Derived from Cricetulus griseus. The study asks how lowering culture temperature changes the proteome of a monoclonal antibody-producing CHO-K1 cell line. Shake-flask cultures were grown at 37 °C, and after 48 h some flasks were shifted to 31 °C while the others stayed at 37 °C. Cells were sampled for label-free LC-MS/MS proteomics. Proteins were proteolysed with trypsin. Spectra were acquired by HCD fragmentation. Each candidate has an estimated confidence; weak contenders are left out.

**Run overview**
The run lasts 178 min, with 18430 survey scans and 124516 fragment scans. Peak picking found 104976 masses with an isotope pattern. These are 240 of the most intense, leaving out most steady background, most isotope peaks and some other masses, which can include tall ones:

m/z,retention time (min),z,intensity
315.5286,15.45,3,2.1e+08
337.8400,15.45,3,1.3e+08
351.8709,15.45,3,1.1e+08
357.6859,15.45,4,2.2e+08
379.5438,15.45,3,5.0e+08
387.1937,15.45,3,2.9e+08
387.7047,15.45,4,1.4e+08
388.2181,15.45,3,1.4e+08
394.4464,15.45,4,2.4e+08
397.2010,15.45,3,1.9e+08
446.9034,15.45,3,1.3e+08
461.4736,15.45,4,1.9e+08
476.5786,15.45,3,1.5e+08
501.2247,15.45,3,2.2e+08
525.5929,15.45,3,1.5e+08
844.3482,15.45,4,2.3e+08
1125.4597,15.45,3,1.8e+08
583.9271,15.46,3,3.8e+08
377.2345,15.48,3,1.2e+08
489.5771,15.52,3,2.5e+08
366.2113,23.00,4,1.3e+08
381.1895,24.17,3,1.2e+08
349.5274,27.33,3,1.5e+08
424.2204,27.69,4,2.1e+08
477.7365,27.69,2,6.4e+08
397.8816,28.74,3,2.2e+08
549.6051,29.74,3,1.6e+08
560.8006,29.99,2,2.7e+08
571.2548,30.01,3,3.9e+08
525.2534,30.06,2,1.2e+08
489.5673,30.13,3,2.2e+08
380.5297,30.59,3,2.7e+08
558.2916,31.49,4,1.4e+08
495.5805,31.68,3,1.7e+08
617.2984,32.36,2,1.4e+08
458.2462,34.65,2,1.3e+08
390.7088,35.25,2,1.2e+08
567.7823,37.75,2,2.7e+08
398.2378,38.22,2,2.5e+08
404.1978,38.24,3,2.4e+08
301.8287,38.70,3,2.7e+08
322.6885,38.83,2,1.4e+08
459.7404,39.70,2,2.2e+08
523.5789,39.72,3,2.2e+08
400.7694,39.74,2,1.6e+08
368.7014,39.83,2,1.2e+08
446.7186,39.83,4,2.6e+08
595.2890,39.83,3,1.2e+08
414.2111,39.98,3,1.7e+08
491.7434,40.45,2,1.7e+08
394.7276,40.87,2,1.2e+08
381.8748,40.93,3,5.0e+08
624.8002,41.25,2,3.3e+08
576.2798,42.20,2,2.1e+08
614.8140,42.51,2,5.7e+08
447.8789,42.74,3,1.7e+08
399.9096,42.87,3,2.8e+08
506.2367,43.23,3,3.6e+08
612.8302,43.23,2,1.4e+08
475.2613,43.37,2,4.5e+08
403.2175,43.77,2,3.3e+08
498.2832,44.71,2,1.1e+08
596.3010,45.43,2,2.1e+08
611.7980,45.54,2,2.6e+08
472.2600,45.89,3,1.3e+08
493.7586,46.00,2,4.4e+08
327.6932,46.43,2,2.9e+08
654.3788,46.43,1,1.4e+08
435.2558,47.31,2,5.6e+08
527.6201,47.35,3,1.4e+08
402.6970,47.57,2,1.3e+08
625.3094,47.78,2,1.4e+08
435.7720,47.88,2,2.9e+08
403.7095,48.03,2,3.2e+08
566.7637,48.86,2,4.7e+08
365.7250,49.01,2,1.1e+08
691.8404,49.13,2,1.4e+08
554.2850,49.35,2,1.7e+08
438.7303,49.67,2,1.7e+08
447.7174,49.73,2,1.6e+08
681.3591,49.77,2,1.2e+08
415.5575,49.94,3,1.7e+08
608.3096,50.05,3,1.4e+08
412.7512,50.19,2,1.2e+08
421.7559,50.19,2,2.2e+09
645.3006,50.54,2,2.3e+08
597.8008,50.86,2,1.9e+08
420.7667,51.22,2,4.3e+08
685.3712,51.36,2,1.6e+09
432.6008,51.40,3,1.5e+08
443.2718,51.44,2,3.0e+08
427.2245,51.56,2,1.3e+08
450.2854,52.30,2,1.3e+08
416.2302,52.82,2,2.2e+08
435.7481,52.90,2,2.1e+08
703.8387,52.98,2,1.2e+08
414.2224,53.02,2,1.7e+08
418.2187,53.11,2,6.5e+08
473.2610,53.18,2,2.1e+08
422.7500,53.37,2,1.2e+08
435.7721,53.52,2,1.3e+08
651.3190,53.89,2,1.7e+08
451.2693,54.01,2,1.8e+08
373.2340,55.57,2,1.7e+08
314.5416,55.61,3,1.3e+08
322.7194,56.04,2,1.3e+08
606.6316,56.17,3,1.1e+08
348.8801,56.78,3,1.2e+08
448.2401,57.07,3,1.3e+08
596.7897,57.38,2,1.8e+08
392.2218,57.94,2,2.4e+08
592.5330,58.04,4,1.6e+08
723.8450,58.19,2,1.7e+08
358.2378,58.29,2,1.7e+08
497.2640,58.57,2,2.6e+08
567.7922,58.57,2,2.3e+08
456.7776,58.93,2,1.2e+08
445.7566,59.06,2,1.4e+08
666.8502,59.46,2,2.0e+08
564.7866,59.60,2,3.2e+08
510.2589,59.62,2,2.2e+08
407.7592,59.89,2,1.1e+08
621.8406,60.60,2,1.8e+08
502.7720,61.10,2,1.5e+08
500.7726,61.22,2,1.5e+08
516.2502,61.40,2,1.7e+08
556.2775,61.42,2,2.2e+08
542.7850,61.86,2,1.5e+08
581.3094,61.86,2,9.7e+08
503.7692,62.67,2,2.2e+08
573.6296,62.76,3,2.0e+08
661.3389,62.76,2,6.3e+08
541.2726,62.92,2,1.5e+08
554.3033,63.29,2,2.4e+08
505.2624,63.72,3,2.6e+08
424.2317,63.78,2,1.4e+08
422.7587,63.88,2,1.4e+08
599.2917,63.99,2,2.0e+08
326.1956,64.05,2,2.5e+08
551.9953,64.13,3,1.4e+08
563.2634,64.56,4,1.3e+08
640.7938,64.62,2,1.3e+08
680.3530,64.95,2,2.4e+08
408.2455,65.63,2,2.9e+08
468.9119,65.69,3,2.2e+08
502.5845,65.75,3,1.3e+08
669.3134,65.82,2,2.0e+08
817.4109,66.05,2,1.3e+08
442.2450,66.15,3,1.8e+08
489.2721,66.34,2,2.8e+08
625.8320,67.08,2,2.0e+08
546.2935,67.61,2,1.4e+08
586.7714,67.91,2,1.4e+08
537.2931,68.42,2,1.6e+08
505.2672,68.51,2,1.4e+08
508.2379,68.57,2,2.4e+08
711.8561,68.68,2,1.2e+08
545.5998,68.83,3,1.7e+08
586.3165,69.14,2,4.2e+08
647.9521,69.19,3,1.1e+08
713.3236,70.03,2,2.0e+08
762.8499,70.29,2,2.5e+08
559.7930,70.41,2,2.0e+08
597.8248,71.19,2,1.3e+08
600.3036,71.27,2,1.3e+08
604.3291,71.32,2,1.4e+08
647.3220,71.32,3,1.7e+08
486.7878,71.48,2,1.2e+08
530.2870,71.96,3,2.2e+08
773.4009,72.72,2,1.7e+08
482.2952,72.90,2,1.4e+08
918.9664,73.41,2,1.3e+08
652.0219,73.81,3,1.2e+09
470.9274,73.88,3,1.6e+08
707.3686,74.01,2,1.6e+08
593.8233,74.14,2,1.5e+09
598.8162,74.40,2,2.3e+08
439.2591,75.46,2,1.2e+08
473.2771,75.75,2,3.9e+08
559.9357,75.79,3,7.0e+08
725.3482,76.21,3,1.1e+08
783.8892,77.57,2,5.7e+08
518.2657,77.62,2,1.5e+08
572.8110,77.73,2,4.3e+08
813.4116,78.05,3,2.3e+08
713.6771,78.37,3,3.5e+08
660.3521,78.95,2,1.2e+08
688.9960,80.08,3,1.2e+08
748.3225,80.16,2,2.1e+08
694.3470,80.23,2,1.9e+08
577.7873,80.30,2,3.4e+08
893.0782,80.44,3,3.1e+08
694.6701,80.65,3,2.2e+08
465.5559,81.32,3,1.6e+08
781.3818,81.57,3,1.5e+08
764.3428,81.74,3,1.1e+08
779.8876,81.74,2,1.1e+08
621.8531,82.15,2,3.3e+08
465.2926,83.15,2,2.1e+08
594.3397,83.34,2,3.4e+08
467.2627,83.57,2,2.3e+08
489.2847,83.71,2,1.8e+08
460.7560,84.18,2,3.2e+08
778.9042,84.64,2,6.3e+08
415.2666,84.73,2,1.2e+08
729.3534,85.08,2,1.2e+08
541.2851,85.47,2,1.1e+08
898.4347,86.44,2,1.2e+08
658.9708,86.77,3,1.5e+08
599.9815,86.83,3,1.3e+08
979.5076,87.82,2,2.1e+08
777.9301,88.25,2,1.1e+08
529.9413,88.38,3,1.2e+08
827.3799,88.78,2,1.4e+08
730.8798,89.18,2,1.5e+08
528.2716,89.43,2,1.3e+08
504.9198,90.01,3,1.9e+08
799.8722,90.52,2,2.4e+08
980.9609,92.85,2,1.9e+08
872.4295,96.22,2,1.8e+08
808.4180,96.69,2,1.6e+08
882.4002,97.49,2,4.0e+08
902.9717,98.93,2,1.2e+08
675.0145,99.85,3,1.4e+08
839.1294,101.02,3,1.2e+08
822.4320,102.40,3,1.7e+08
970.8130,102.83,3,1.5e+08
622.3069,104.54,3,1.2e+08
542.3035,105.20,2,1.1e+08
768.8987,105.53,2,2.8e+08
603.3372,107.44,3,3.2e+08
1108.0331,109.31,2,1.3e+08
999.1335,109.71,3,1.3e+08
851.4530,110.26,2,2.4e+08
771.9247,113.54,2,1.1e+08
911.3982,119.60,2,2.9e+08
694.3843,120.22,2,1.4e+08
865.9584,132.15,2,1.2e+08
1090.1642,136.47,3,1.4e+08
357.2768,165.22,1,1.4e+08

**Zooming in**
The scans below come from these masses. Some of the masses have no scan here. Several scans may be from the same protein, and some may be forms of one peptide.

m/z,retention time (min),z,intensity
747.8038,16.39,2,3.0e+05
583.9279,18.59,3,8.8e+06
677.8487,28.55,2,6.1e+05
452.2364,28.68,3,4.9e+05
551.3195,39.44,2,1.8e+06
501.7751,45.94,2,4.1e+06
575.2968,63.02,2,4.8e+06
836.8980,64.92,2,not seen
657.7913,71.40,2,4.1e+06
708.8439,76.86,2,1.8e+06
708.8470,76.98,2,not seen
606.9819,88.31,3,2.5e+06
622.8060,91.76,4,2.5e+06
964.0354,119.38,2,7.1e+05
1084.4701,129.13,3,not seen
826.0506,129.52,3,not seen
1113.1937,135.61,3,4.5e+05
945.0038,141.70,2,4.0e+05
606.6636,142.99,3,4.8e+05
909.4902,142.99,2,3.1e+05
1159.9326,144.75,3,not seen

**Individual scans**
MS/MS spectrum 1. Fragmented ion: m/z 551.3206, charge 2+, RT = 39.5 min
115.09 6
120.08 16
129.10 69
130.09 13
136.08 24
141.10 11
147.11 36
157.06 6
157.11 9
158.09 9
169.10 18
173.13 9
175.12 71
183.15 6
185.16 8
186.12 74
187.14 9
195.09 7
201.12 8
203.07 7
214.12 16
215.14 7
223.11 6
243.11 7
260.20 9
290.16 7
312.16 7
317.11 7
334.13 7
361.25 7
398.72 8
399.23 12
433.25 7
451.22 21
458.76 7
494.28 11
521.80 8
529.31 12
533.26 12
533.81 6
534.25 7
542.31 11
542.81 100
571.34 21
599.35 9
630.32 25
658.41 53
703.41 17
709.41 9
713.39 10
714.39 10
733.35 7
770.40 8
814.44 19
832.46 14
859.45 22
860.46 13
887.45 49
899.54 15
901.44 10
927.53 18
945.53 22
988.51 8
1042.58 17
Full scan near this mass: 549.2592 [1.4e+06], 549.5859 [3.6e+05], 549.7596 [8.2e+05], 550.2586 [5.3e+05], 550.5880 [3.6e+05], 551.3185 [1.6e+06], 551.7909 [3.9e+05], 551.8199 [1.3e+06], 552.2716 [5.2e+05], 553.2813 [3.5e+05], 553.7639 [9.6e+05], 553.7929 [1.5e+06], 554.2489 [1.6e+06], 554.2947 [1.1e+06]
Possible identities: {"RLESINTLR": 0.99}
Source protein: NEDD8 ultimate buster 1 (Nub1, A0A8C2MF37)
Identified fragments:
y1-H2O 157.11
y1-NH3 158.09
y1 175.12
b7-H2O 2+ 398.72
precursor-H2O 2+ 542.31
precursor-NH3 2+ 542.81
b5 599.35
y6 703.41
b6 713.39
b7 814.44
y7 832.46
b8 927.53
y8 945.53

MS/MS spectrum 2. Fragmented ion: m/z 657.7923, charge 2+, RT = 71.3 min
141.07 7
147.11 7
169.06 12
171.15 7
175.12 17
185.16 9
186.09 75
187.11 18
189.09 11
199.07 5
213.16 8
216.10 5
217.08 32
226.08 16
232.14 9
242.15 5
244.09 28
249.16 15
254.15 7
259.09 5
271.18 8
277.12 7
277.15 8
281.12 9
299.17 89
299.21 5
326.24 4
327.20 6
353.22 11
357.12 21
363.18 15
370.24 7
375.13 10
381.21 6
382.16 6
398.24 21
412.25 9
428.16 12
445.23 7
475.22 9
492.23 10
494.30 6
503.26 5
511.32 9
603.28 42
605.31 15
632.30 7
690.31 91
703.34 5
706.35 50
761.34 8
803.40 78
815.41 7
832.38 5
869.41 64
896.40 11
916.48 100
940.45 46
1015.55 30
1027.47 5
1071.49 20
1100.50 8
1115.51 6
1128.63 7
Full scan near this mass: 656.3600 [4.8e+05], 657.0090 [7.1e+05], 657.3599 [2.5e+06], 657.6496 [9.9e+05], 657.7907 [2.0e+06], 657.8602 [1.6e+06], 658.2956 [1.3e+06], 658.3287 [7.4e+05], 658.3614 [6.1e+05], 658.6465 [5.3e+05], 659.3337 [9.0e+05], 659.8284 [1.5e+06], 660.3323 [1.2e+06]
Possible identities: {"ENMAYTIEGMR": 0.99}
Source protein: Cytochrome b-c1 complex subunit 2, mitochondrial (LOC100750822, G3IGA2)
Identified fragments:
y1 175.12
a2 216.10
b2-H2O 226.08
b2 244.09
b3-H2O 357.12
y3 363.18
b3 375.13
b4-H2O 428.16
y4 492.23
y5 605.31
y6 706.35
y7 869.41
y8 940.45
y9 1071.49
Likely co-fragmented peptide: ANLVLLSGANEGR [z=2] - b2 186.09, y2 232.14, b3 299.17, b4 398.24, b5 511.32, y6 603.28, y7 690.31, y8 803.40, y9 916.48, y10 1015.55, y11 1128.63

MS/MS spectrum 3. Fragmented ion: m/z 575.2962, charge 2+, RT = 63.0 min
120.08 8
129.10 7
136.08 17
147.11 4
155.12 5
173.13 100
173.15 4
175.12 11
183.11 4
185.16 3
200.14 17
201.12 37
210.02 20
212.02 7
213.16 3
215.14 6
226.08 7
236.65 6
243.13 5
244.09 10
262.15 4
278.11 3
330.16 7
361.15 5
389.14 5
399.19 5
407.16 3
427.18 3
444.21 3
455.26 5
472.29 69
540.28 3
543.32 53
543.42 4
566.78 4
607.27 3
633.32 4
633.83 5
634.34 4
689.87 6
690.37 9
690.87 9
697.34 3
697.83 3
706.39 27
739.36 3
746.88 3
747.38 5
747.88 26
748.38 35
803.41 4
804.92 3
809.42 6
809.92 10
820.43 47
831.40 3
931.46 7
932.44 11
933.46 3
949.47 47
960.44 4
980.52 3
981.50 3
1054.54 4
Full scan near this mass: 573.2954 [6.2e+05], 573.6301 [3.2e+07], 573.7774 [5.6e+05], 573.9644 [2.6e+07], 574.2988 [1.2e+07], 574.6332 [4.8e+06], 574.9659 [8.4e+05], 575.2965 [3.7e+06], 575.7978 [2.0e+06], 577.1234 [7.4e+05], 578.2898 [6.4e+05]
Possible identities: {"SLENYAPLSR": 0.99}
Source protein: Cytochrome b-c1 complex subunit 2, mitochondrial (LOC100750822, G3IGA2)
Identified fragments:
Y immonium 136.08
a2 173.13
y1 175.12
b2-H2O 183.11
b2 201.12
int LE-CO 215.14
int EN-H2O 226.08
int LE 243.13
int EN 244.09
y2 262.15
int NY 278.11
b3 330.16
int ENY-H2O 389.14
int ENY 407.16
b4-NH3 427.18
b4 444.21
y4-NH3 455.26
y4 472.29
y5 543.32
precursor-NH3 2+ 566.78
b5 607.27
y6 706.39
y7-NH3 803.41
y7 820.43
y8-H2O 931.46
y8-NH3 932.44
y8 949.47

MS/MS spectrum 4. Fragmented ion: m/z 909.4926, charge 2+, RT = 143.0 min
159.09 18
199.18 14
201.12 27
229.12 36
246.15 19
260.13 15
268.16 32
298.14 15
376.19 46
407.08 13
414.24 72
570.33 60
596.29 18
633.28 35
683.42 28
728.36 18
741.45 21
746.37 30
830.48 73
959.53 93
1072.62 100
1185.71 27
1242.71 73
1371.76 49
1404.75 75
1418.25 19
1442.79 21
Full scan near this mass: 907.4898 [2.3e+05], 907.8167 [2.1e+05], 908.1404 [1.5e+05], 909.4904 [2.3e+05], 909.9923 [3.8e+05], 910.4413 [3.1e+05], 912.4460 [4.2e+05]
Possible identities: {"DLFAEGLLEFLRPAVQ": 0.99}
Source protein: Biogenesis of lysosome-related organelles complex 1 subunit 7 (Snapin, A0A8C2QNX0)
Identified fragments:
a2 201.12
b2 229.12
y2 246.15
int PAV 268.16
b3 376.19
y4 414.24
y5 570.33
b6 633.28
y6 683.42
b7-H2O 728.36
b7 746.37
y7 830.48
y8 959.53
y9 1072.62
y10 1185.71
y11 1242.71
y12 1371.76
b12 1404.75
y13 1442.79

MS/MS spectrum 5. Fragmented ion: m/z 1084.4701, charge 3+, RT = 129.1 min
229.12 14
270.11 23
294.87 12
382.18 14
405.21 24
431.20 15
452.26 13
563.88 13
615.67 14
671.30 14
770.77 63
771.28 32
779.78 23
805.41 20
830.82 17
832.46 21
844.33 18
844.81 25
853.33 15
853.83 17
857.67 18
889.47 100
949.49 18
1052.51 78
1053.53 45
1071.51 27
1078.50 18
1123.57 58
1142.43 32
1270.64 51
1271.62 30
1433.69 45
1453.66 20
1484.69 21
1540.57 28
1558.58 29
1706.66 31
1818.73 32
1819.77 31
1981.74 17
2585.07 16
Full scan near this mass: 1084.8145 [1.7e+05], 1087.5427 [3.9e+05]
Possible identities: {"[Acetyl]-ASSGC[Carbamidomethyl]EDHAGQEGETFLYFAYGSNLLTER": 0.90}
Source protein: Gamma-glutamylcyclotransferase (Ggct, G3HJM5)
Identified fragments:
b3-H2O 270.11
int YFA 382.18
y3 405.21
b15-H2O 2+ 770.77
b15-NH3 2+ 771.28
b15 2+ 779.78
y7 832.46
b16-H2O 2+ 844.33
b16-NH3 2+ 844.81
b16 2+ 853.33
b16 2+ M+1 853.83
y8 889.47
y10 1123.57
b11 1142.43
y11 1270.64
y12 1433.69
b15-H2O 1540.57
b15 1558.58
b17 1818.73

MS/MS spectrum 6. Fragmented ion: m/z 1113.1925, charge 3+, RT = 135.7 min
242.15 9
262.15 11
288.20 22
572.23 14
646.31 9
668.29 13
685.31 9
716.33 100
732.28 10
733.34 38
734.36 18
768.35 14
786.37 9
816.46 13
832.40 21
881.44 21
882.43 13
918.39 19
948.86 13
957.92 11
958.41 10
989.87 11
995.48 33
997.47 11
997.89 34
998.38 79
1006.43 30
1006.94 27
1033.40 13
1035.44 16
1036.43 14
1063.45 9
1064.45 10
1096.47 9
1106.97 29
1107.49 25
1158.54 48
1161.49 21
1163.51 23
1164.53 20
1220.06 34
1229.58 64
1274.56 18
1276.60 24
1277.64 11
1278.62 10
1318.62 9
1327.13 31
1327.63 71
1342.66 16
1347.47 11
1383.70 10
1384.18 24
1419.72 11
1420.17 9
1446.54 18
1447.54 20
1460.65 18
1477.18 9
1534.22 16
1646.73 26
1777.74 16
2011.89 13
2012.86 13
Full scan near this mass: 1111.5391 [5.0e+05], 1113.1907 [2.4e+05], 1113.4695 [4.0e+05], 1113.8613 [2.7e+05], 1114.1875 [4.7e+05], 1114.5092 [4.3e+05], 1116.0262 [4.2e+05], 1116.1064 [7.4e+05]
Possible identities: {"GNVDDALTILLSNPHMWWLQDSDPENNSR": 0.90}
Source protein: NEDD8 ultimate buster 1 (Nub1, A0A8C2MF37)
Identified fragments:
int LQ 242.15
y2 262.15
b6 572.23
b7-NH3 668.29
b7 685.31
y6 716.33
b8-H2O 768.35
b8 786.37
b9-H2O 881.44
b9-NH3 882.43
y8 918.39
y15 2+ 957.92
y16 2+ 1006.43
y9 1033.40
y17 2+ 1063.45
y18 2+ 1106.97
y10 1161.49
y19 2+ 1163.51
y20 2+ 1220.06
y11 1274.56
y21 2+ 1276.60
y22-NH3 2+ 1318.62
y22 2+ 1327.13
y22 2+ M+1 1327.63
y12 1460.65
y26 2+ 1534.22
y13 1646.73
y14 1777.74
y16 2011.89

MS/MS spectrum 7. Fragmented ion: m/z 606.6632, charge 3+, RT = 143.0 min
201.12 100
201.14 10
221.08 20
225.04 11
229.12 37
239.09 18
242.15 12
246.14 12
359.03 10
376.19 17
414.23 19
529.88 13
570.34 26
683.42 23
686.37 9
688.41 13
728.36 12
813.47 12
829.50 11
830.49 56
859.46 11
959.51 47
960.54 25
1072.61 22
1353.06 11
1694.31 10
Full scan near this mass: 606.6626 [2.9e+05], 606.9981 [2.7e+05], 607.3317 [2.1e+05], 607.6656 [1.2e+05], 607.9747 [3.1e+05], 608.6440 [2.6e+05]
The same neutral mass as scan 4, in a different charge state and at about the same time. Shared peaks include that scan's b3, y2, y4, y5, y6, y7, y8 and y9.
Possible identities: {"DLFAEGLLEFLRPAVQ": 0.99}
Source protein: Biogenesis of lysosome-related organelles complex 1 subunit 7 (Snapin, A0A8C2QNX0)
Identified fragments:
a2 201.12
b2 229.12
y2 246.14
b3 376.19
y4 414.23
y5 570.34
y6 683.42
y12 2+ 686.37
b7-H2O 728.36
y7-NH3 813.47
y7 830.49
b8 859.46
y8 959.51
y9 1072.61

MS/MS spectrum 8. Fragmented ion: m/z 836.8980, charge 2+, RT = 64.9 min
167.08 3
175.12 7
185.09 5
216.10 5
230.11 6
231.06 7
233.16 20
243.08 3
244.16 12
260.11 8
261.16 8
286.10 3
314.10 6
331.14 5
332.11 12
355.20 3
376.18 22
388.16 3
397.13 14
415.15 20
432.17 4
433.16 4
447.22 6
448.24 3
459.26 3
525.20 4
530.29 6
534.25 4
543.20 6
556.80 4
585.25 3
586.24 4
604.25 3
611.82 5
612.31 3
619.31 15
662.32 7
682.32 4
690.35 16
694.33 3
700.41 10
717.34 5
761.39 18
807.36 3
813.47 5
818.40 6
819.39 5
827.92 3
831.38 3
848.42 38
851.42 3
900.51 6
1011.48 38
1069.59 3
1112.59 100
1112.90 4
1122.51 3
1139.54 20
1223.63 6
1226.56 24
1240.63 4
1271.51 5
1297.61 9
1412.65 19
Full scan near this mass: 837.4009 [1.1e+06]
Possible identities: {"FLDASQYSAAGNSSVR": 0.99}
Source protein: Exocyst complex component Sec8 (Exoc4, A0A8C2M746)
Identified fragments:
y1 175.12
int SQ 216.10
int SAA 230.11
a2 233.16
b2 261.16
b3 376.18
b4 447.22
y4 448.24
b5 534.25
y6 619.31
b6 662.32
y7 690.35
y8 761.39
b7-H2O 807.36
y9 848.42
y10 1011.48
y11-NH3 1122.51
y11 1139.54
y12 1226.56
y13 1297.61
y14 1412.65

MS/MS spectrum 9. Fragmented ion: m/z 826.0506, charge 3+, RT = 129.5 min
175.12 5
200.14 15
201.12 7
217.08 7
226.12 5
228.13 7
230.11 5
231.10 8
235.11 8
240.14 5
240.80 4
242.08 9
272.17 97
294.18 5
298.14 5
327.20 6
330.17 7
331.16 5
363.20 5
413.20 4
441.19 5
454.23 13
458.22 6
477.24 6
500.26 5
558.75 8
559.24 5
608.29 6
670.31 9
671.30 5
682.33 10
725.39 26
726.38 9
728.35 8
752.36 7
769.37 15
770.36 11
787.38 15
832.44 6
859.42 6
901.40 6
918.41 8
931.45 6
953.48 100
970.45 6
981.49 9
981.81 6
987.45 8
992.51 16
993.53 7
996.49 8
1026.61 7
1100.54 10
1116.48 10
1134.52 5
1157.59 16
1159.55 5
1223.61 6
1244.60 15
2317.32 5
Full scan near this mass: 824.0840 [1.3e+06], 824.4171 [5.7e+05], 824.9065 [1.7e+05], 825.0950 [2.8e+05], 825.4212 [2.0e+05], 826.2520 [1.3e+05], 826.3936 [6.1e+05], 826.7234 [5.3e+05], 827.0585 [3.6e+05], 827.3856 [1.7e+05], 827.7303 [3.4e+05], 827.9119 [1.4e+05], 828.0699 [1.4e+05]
Possible identities: {"[Gln->pyro-Glu]-QTEVETVM[Oxidation]SEVSGFPMPQLDPR": 0.90}
Source protein: Bystin isoform X2 (LOC100772765, A0A9J7F7U7)
Identified fragments:
y1 175.12
int TV 201.12
int SE 217.08
int PQ 226.12
int TE 231.10
y2 272.17
int TEV 330.17
y6 2+ 363.20
a4 413.20
b4 441.19
int PQLD 454.23
y8 2+ 477.24
b6 671.30
int PMPQLD 682.33
y6 725.39
y13-NH3 2+ 728.35
b7-H2O 752.36
b7 770.36
y8 953.48
y9 1100.54
y10 1157.59
y11 1244.60

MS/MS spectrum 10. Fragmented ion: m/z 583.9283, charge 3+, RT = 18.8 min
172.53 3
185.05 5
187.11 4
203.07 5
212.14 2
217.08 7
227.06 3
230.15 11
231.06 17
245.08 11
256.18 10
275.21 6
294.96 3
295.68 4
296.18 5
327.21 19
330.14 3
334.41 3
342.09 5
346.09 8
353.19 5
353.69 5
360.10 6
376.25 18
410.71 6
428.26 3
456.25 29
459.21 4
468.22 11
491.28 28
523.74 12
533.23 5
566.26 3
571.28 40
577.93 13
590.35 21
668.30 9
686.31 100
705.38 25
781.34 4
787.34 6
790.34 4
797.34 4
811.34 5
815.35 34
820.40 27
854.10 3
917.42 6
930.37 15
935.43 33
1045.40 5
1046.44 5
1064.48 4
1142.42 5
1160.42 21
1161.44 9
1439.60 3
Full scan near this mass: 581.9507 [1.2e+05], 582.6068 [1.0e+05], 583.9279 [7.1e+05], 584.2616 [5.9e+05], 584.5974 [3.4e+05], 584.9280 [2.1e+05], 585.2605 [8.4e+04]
Possible identities: {"RVAEDDEDDDVDTKK": 0.99}
Source protein: Prothymosin alpha (Ptma, A0A9J7FBS8)
Identified fragments:
int DD-CO 203.07
int TK-H2O 212.14
int DT 217.08
int ED-H2O 227.06
int TK 230.15
int DD 231.06
int ED 245.08
b2 256.18
y2 275.21
y5 2+ 295.68
b3 327.21
int EDD-H2O 342.09
int DDD 346.09
y6 2+ 353.19
int EDD 360.10
y3 376.25
y7 2+ 410.71
a4 428.26
b4 456.25
y8-H2O 2+ 459.21
y8 2+ 468.22
y4 491.28
y9-H2O 2+ 523.74
b5 571.28
precursor-H2O 3+ 577.93
y5 590.35
b6-H2O 668.30
b6 686.31
y6 705.38
y14 2+ 797.34
b7 815.35
y7 820.40
y8-H2O 917.42
b8 930.37
y8 935.43
b9 1045.40
y9 1064.48
b10-H2O 1142.42
b10 1160.42

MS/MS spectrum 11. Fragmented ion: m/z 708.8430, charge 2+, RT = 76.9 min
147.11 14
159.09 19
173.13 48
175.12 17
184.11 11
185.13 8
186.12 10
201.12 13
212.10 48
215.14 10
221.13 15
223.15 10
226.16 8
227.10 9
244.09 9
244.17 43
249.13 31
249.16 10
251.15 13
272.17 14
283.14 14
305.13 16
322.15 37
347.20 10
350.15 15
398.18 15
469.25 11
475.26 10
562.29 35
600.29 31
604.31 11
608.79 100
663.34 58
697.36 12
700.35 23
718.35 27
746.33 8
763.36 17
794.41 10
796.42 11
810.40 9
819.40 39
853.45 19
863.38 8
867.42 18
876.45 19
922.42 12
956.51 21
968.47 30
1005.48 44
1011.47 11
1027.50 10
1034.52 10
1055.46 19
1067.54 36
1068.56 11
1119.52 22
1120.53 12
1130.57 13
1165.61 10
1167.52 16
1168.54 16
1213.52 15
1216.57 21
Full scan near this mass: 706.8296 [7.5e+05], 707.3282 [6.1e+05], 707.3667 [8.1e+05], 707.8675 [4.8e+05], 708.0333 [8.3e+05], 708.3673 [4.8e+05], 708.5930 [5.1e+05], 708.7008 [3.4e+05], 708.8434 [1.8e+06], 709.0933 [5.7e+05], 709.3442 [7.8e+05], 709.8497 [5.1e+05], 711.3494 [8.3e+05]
Possible identities: {"SLPNWTNMTQPK": 0.90}
Source protein: Exocyst complex component Sec8 (Exoc4, A0A8C2M746)
Identified fragments:
y1 147.11
W immonium 159.09
a2 173.13
b2 201.12
y2-H2O 226.16
y2 244.17
int PNW 398.18
y10-NH3 2+ 600.29
y5 604.31
y10 2+ 608.79
y6 718.35
y7 819.40
y8 1005.48
y9 1119.52
y10 1216.57

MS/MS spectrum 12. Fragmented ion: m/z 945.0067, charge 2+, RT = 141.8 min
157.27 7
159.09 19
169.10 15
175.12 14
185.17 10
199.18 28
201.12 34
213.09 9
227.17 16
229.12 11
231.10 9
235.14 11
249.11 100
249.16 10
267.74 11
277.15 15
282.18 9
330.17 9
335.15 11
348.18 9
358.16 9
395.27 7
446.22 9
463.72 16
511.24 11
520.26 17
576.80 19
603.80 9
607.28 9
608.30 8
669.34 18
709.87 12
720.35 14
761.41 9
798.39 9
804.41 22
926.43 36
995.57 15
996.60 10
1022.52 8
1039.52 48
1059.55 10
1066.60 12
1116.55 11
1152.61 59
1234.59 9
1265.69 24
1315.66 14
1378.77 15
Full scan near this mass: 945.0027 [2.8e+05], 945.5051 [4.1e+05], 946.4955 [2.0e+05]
Possible identities: {"IIPALSNWEQILYVTE": 0.90}
Source protein: Bystin isoform X2 (LOC100772765, A0A9J7F7U7)
Identified fragments:
W immonium 159.09
a2 199.18
b2 227.17
y2-H2O 231.10
y2 249.11
int IPA 282.18
y3-H2O 330.17
y3 348.18
b4 395.27
y4 511.24
int PALSNW 669.34
b10 1152.61
b11 1265.69
b12 1378.77

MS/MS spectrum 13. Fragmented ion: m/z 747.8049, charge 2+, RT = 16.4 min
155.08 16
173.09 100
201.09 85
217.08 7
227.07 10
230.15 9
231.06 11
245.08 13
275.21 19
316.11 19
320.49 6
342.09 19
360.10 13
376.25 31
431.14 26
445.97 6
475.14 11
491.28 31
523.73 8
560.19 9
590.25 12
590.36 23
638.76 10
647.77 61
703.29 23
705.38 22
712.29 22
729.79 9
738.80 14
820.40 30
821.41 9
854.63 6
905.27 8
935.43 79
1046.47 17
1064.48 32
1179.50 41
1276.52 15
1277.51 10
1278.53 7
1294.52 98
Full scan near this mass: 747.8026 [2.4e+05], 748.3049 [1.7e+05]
Compared with scan 10, this peptide measures about 255.17 Da lighter. Recurring here: that scan's y2, y3, y4, y5, y6, y7, y8 and y9. Shifted by that mass: that scan's b4 to 201.09 (b2 here), b5 to 316.11 (b3 here), b6 to 431.14 (b4 here), b7 to 560.19 (b5 here), b10 to 905.27 (b8 here).
Possible identities: {"AEDDEDDDVDTKK": 0.99}
Source protein: Prothymosin alpha (Ptma, A0A9J7FBS8)
Identified fragments:
a2 173.09
b2 201.09
int DT 217.08
int ED-H2O 227.07
int TK 230.15
int DD 231.06
int ED 245.08
y2 275.21
b3 316.11
int EDD-H2O 342.09
int EDD 360.10
y3 376.25
b4 431.14
y4 491.28
y9-H2O 2+ 523.73
b5 560.19
y10 2+ 590.25
y5 590.36
y11-H2O 2+ 638.76
y11 2+ 647.77
y12-H2O 2+ 703.29
y6 705.38
y12 2+ 712.29
precursor-H2O 2+ 738.80
y7 820.40
b8 905.27
y8 935.43
y9-H2O 1046.47
y9 1064.48
y10 1179.50
y11-H2O 1276.52
y11-NH3 1277.51
y11 1294.52

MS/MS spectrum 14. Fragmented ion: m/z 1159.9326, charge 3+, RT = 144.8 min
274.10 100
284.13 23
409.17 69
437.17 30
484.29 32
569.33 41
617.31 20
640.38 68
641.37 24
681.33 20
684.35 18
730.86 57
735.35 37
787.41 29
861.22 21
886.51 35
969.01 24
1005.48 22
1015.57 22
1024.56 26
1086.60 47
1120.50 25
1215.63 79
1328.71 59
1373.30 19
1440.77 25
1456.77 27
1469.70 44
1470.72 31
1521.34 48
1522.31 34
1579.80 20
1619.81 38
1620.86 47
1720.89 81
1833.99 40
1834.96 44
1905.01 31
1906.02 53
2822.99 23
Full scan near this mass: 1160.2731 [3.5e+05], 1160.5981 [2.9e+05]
Possible identities: {"TGDYPSLSAIDIQVLALTYQLEAEFVGVSHLK": 0.99}
Source protein: RNA-binding protein NOB1 (A0A8C2LNC0)
Identified fragments:
b3 274.10
a4 409.17
b4 437.17
y4 484.29
int PSLSAI 569.33
y6 640.38
y8 886.51
b10 1005.48
y9 1015.57
y10 1086.60
b11 1120.50
y11 1215.63
y12 1328.71
y13 1456.77
y28 2+ 1521.34
y14 1619.81
y15 1720.89
y16 1833.99
y17 1905.01
y17 M+1 1906.02

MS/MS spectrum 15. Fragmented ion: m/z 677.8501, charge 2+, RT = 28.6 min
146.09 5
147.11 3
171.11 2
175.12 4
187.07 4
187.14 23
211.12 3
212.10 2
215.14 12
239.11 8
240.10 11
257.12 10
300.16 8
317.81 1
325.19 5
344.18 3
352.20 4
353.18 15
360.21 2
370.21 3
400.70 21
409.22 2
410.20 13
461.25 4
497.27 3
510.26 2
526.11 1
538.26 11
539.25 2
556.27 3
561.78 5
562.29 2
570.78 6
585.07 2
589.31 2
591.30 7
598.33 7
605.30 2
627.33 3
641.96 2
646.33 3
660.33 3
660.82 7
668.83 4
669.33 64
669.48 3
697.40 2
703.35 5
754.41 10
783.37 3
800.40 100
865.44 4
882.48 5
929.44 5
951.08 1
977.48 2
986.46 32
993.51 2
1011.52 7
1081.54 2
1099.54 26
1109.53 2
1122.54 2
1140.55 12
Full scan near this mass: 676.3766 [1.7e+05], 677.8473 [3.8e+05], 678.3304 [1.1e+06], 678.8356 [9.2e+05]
Possible identities: {"TLEEQGVTHNVK": 0.99}
Source protein: NEDD8 ultimate buster 1 (Nub1, A0A8C2MF37)
Identified fragments:
y1 147.11
a2 187.14
b2 215.14
b3 344.18
y4 497.27
y10-H2O 2+ 561.78
y10 2+ 570.78
y5 598.33
y11 2+ 627.33
precursor-NH3 2+ 669.33
y6 697.40
y7 754.41
y8-NH3 865.44
y8 882.48
y9-H2O 993.51
y9 1011.52
y10-H2O 1122.54
y10 1140.55
Likely co-fragmented peptide: QQLGEPGGQTGQR [z=2] - y1 175.12, b2 257.12, b3 370.21, y4 461.25, y5 589.31, y6 646.33, y7 703.35, y8 800.40, y9 929.44, y10 986.46, y11 1099.54

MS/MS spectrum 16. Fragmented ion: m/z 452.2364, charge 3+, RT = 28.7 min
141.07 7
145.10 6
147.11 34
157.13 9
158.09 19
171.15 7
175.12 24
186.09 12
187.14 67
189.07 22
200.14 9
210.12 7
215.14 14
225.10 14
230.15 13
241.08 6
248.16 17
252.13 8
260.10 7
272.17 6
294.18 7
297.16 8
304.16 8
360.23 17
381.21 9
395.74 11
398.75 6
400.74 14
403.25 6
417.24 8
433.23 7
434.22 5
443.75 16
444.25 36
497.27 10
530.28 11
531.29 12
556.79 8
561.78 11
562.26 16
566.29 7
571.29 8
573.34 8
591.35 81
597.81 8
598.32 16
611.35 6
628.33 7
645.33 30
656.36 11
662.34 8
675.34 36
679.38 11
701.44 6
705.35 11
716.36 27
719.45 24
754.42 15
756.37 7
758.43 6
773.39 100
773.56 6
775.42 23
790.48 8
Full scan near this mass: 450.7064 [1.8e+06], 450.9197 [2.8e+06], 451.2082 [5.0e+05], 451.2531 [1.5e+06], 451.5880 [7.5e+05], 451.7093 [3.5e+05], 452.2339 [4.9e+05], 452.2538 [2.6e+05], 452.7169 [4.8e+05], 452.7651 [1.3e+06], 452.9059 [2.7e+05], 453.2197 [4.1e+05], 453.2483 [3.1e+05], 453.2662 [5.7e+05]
Same neutral mass as scan 15, at another charge and at about the same time. The peaks in common include that scan's b2, y1 and y7.
Possible identities: {"TLEEQGVTHNVK": 0.90}
Source protein: NEDD8 ultimate buster 1 (Nub1, A0A8C2MF37)
Identified fragments:
y1 147.11
a2 187.14
b2 215.14
y3 360.23
y8-NH3 2+ 433.23
y10-H2O 2+ 561.78
y10-NH3 2+ 562.26
y6-H2O 679.38
y7 754.42
Likely co-fragmented peptide: NAKPLSFK [z=2] - b2 186.09, y2 294.18, y3 381.21, y5 591.35, b6 611.35, y7 790.48

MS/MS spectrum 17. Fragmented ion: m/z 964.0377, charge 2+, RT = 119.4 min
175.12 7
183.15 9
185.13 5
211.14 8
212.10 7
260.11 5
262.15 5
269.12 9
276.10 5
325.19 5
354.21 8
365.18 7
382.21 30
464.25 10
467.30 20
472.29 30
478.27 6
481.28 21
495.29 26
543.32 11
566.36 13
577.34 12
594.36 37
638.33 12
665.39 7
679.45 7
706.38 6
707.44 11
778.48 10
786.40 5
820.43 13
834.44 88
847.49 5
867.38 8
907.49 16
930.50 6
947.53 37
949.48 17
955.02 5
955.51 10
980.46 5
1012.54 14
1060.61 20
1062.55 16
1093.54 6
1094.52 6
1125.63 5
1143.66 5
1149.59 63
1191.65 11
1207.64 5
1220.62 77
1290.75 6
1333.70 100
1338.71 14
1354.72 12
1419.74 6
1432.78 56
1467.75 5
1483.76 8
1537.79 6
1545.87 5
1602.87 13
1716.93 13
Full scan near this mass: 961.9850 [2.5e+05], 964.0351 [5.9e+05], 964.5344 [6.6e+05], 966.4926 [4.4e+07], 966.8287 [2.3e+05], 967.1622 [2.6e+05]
Against scan 3, the neutral mass is about 777.48 Da heavier. Recurring here: that scan's y1, y2, y4, y5, y6, y7 and y8.
Possible identities: {"LPNGLVIASLENYAPLSR": 0.99}
Source protein: Cytochrome b-c1 complex subunit 2, mitochondrial (LOC100750822, G3IGA2)
Identified fragments:
y1 175.12
a2 183.15
b2 211.14
int PN 212.10
y2 262.15
int PNG 269.12
b3 325.19
a4 354.21
b4-NH3 365.18
b4 382.21
a5 467.30
y4 472.29
b5-NH3 478.27
int PNGLV 481.28
b5 495.29
y5 543.32
a6 566.36
b6-NH3 577.34
b6 594.36
a7 679.45
y6 706.38
b7 707.44
b8 778.48
y7 820.43
b9-H2O 847.49
y17 2+ 907.49
y8 949.48
precursor-H2O 2+ 955.02
precursor-NH3 2+ 955.51
y9 1062.55
y10 1149.59
y11 1220.62
y12 1333.70
y13 1432.78
y14 1545.87
y15 1602.87
y16 1716.93
Likely co-fragmented peptide: LAMQEFM[Oxidation]ILPVGASTFR [z=2] - b2 185.13, y6 638.33, y8 834.44, y9 947.53, b8 980.46, y10 1060.61, b9 1093.54, y11 1207.64, y12 1354.72, y13 1483.76

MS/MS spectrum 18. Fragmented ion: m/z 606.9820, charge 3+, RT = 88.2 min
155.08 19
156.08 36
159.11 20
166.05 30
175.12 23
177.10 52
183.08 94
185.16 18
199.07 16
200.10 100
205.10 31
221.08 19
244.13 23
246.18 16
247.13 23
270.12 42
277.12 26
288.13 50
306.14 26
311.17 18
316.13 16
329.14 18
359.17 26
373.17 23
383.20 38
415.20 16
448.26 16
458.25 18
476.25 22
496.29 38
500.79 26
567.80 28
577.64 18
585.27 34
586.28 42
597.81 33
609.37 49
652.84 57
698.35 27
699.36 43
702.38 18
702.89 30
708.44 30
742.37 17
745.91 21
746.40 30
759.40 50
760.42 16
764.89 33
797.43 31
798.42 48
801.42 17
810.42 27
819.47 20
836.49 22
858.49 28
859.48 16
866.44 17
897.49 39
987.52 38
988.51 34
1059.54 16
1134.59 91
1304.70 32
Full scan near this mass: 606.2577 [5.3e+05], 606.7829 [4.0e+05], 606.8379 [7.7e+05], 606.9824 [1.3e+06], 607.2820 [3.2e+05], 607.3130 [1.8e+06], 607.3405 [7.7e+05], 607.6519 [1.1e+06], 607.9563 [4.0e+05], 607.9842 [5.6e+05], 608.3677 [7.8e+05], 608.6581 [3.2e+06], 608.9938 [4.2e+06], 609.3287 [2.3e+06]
Possible identities: {"AQESVGIFEVTHQFVK": 0.99}
Source protein: CXXC motif containing zinc binding protein (Czib, A0A8C2MA64)
Identified fragments:
b2-NH3 183.08
b2 200.10
int SVG 244.13
y2 246.18
b3 329.14
int ESVG 373.17
y9 2+ 567.80
y11 2+ 652.84
y12 2+ 702.38
y12 2+ M+1 702.89
y13 2+ 745.91
y14-H2O 2+ 801.42
y14 2+ 810.42
y7 858.49
y8 987.52
y9 1134.59
y11 1304.70

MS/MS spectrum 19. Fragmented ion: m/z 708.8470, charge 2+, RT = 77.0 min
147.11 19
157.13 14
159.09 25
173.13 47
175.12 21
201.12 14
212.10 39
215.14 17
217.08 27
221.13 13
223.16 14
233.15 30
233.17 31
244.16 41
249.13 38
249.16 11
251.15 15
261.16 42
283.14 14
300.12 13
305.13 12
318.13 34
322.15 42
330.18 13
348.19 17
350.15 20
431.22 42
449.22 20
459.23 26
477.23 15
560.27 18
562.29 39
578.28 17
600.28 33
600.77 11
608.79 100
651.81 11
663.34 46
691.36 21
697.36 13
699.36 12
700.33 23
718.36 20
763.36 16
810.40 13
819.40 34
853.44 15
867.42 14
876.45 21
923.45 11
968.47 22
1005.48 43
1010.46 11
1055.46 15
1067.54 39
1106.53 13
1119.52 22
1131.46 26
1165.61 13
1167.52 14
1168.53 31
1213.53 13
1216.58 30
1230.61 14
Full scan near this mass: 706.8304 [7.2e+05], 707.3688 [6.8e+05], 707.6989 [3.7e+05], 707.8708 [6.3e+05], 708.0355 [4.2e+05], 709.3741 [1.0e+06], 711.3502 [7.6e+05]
Same precursor as scan 11 and at about the same time. Recurring here: scan 11's y1, y2, y6, y7, y8, y9, y10 and y10 2+.
Possible identities: {"SLPNWTNMTQPK": 0.99}
Source protein: Exocyst complex component Sec8 (Exoc4, A0A8C2M746)
Identified fragments:
y1 147.11
W immonium 159.09
a2 173.13
b2 201.12
y2 244.16
y9 2+ 560.27
y10-NH3 2+ 600.28
y10 2+ 608.79
precursor-NH3 2+ 700.33
y6 718.36
y7 819.40
y8 1005.48
y9 1119.52
y10 1216.58

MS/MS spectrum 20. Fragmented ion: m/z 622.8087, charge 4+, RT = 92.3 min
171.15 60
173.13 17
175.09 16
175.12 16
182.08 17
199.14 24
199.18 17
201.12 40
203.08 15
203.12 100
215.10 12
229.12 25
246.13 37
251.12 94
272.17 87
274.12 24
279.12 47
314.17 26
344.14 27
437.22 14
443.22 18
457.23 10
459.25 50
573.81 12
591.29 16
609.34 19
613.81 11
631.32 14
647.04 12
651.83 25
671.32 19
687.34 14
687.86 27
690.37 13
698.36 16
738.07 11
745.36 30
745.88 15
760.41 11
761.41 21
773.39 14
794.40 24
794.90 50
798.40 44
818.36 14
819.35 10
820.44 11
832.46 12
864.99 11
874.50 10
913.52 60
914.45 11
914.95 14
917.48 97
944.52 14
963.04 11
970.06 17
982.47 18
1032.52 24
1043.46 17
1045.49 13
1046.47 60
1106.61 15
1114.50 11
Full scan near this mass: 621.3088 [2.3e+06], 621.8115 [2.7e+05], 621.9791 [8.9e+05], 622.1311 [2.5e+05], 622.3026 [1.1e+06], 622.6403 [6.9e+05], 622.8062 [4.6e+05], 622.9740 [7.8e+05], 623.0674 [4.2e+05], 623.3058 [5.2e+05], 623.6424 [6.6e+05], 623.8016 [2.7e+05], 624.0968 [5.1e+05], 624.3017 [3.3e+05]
Possible identities: {"EALFSLGPEELGSLEDKDKPDAK": 0.60}
Source protein: Ubiquitin carboxyl-terminal hydrolase 40 (Usp40, A0A8C2LMQ1), if the peptide is right
Identified fragments:
y2-NH3 201.12
b3 314.17
y12 2+ 651.83
y17 2+ 914.45
y17 2+ M+1 914.95

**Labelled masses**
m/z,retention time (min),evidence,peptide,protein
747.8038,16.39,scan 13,AEDDEDDDVDTKK,Ptma
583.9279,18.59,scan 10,RVAEDDEDDDVDTKK,Ptma
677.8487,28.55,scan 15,TLEEQGVTHNVK,Nub1
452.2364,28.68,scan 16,TLEEQGVTHNVK,Nub1
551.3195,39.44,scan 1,RLESINTLR,Nub1
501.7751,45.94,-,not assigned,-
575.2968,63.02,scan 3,SLENYAPLSR,"Cytochrome b-c1 complex subunit 2, mitochondrial (G3IGA2)"
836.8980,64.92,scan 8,FLDASQYSAAGNSSVR,Exoc4
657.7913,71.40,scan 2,ENMAYTIEGMR,"Cytochrome b-c1 complex subunit 2, mitochondrial (G3IGA2)"
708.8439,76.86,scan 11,SLPNWTNMTQPK,Exoc4
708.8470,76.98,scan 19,SLPNWTNMTQPK,Exoc4
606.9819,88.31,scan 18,AQESVGIFEVTHQFVK,Czib
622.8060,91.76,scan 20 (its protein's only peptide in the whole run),EALFSLGPEELGSLEDKDKPDAK (uncertain),"Usp40, if the peptide is right (rests on one peptide)"
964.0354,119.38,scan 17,LPNGLVIASLENYAPLSR,"Cytochrome b-c1 complex subunit 2, mitochondrial (G3IGA2)"
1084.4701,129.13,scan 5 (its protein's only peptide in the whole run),[Acetyl]-ASSGC[Carbamidomethyl]EDHAGQEGETFLYFAYGSNLLTER,Ggct (rests on one peptide)
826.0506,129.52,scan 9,[Gln->pyro-Glu]-QTEVETVM[Oxidation]SEVSGFPMPQLDPR,Bystin isoform X2 (A0A9J7F7U7)
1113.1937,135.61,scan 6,GNVDDALTILLSNPHMWWLQDSDPENNSR,Nub1
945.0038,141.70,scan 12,IIPALSNWEQILYVTE,Bystin isoform X2 (A0A9J7F7U7)
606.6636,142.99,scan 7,DLFAEGLLEFLRPAVQ,Snapin
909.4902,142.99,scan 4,DLFAEGLLEFLRPAVQ,Snapin
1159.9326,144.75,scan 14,TGDYPSLSAIDIQVLALTYQLEAEFVGVSHLK,RNA-binding protein NOB1 (A0A8C2LNC0)

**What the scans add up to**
- Scans 1, 6, 15 and 16: 3 peptides of NEDD8 ultimate buster 1 (Nub1, A0A8C2MF37). These scans cover residues 165-176, 453-461 and 479-507 of its 636 residues.
- Scans 2, 3 and 17: 3 peptides of Cytochrome b-c1 complex subunit 2, mitochondrial (LOC100750822, G3IGA2). These scans cover residues 43-60 and 117-127 of its 453 residues.
- Scans 8, 11 and 19: 2 peptides of Exocyst complex component Sec8 (Exoc4, A0A8C2M746). These scans cover residues 242-257 and 652-663 of its 975 residues.
- Scans 9 and 12: 2 peptides of Bystin isoform X2 (LOC100772765, A0A9J7F7U7). These scans cover residues 158-179 and 205-220 of its 436 residues.
- Scans 10 and 13: 2 peptides of Prothymosin alpha (Ptma, A0A9J7FBS8). These scans cover residues 287-301 of its 308 residues.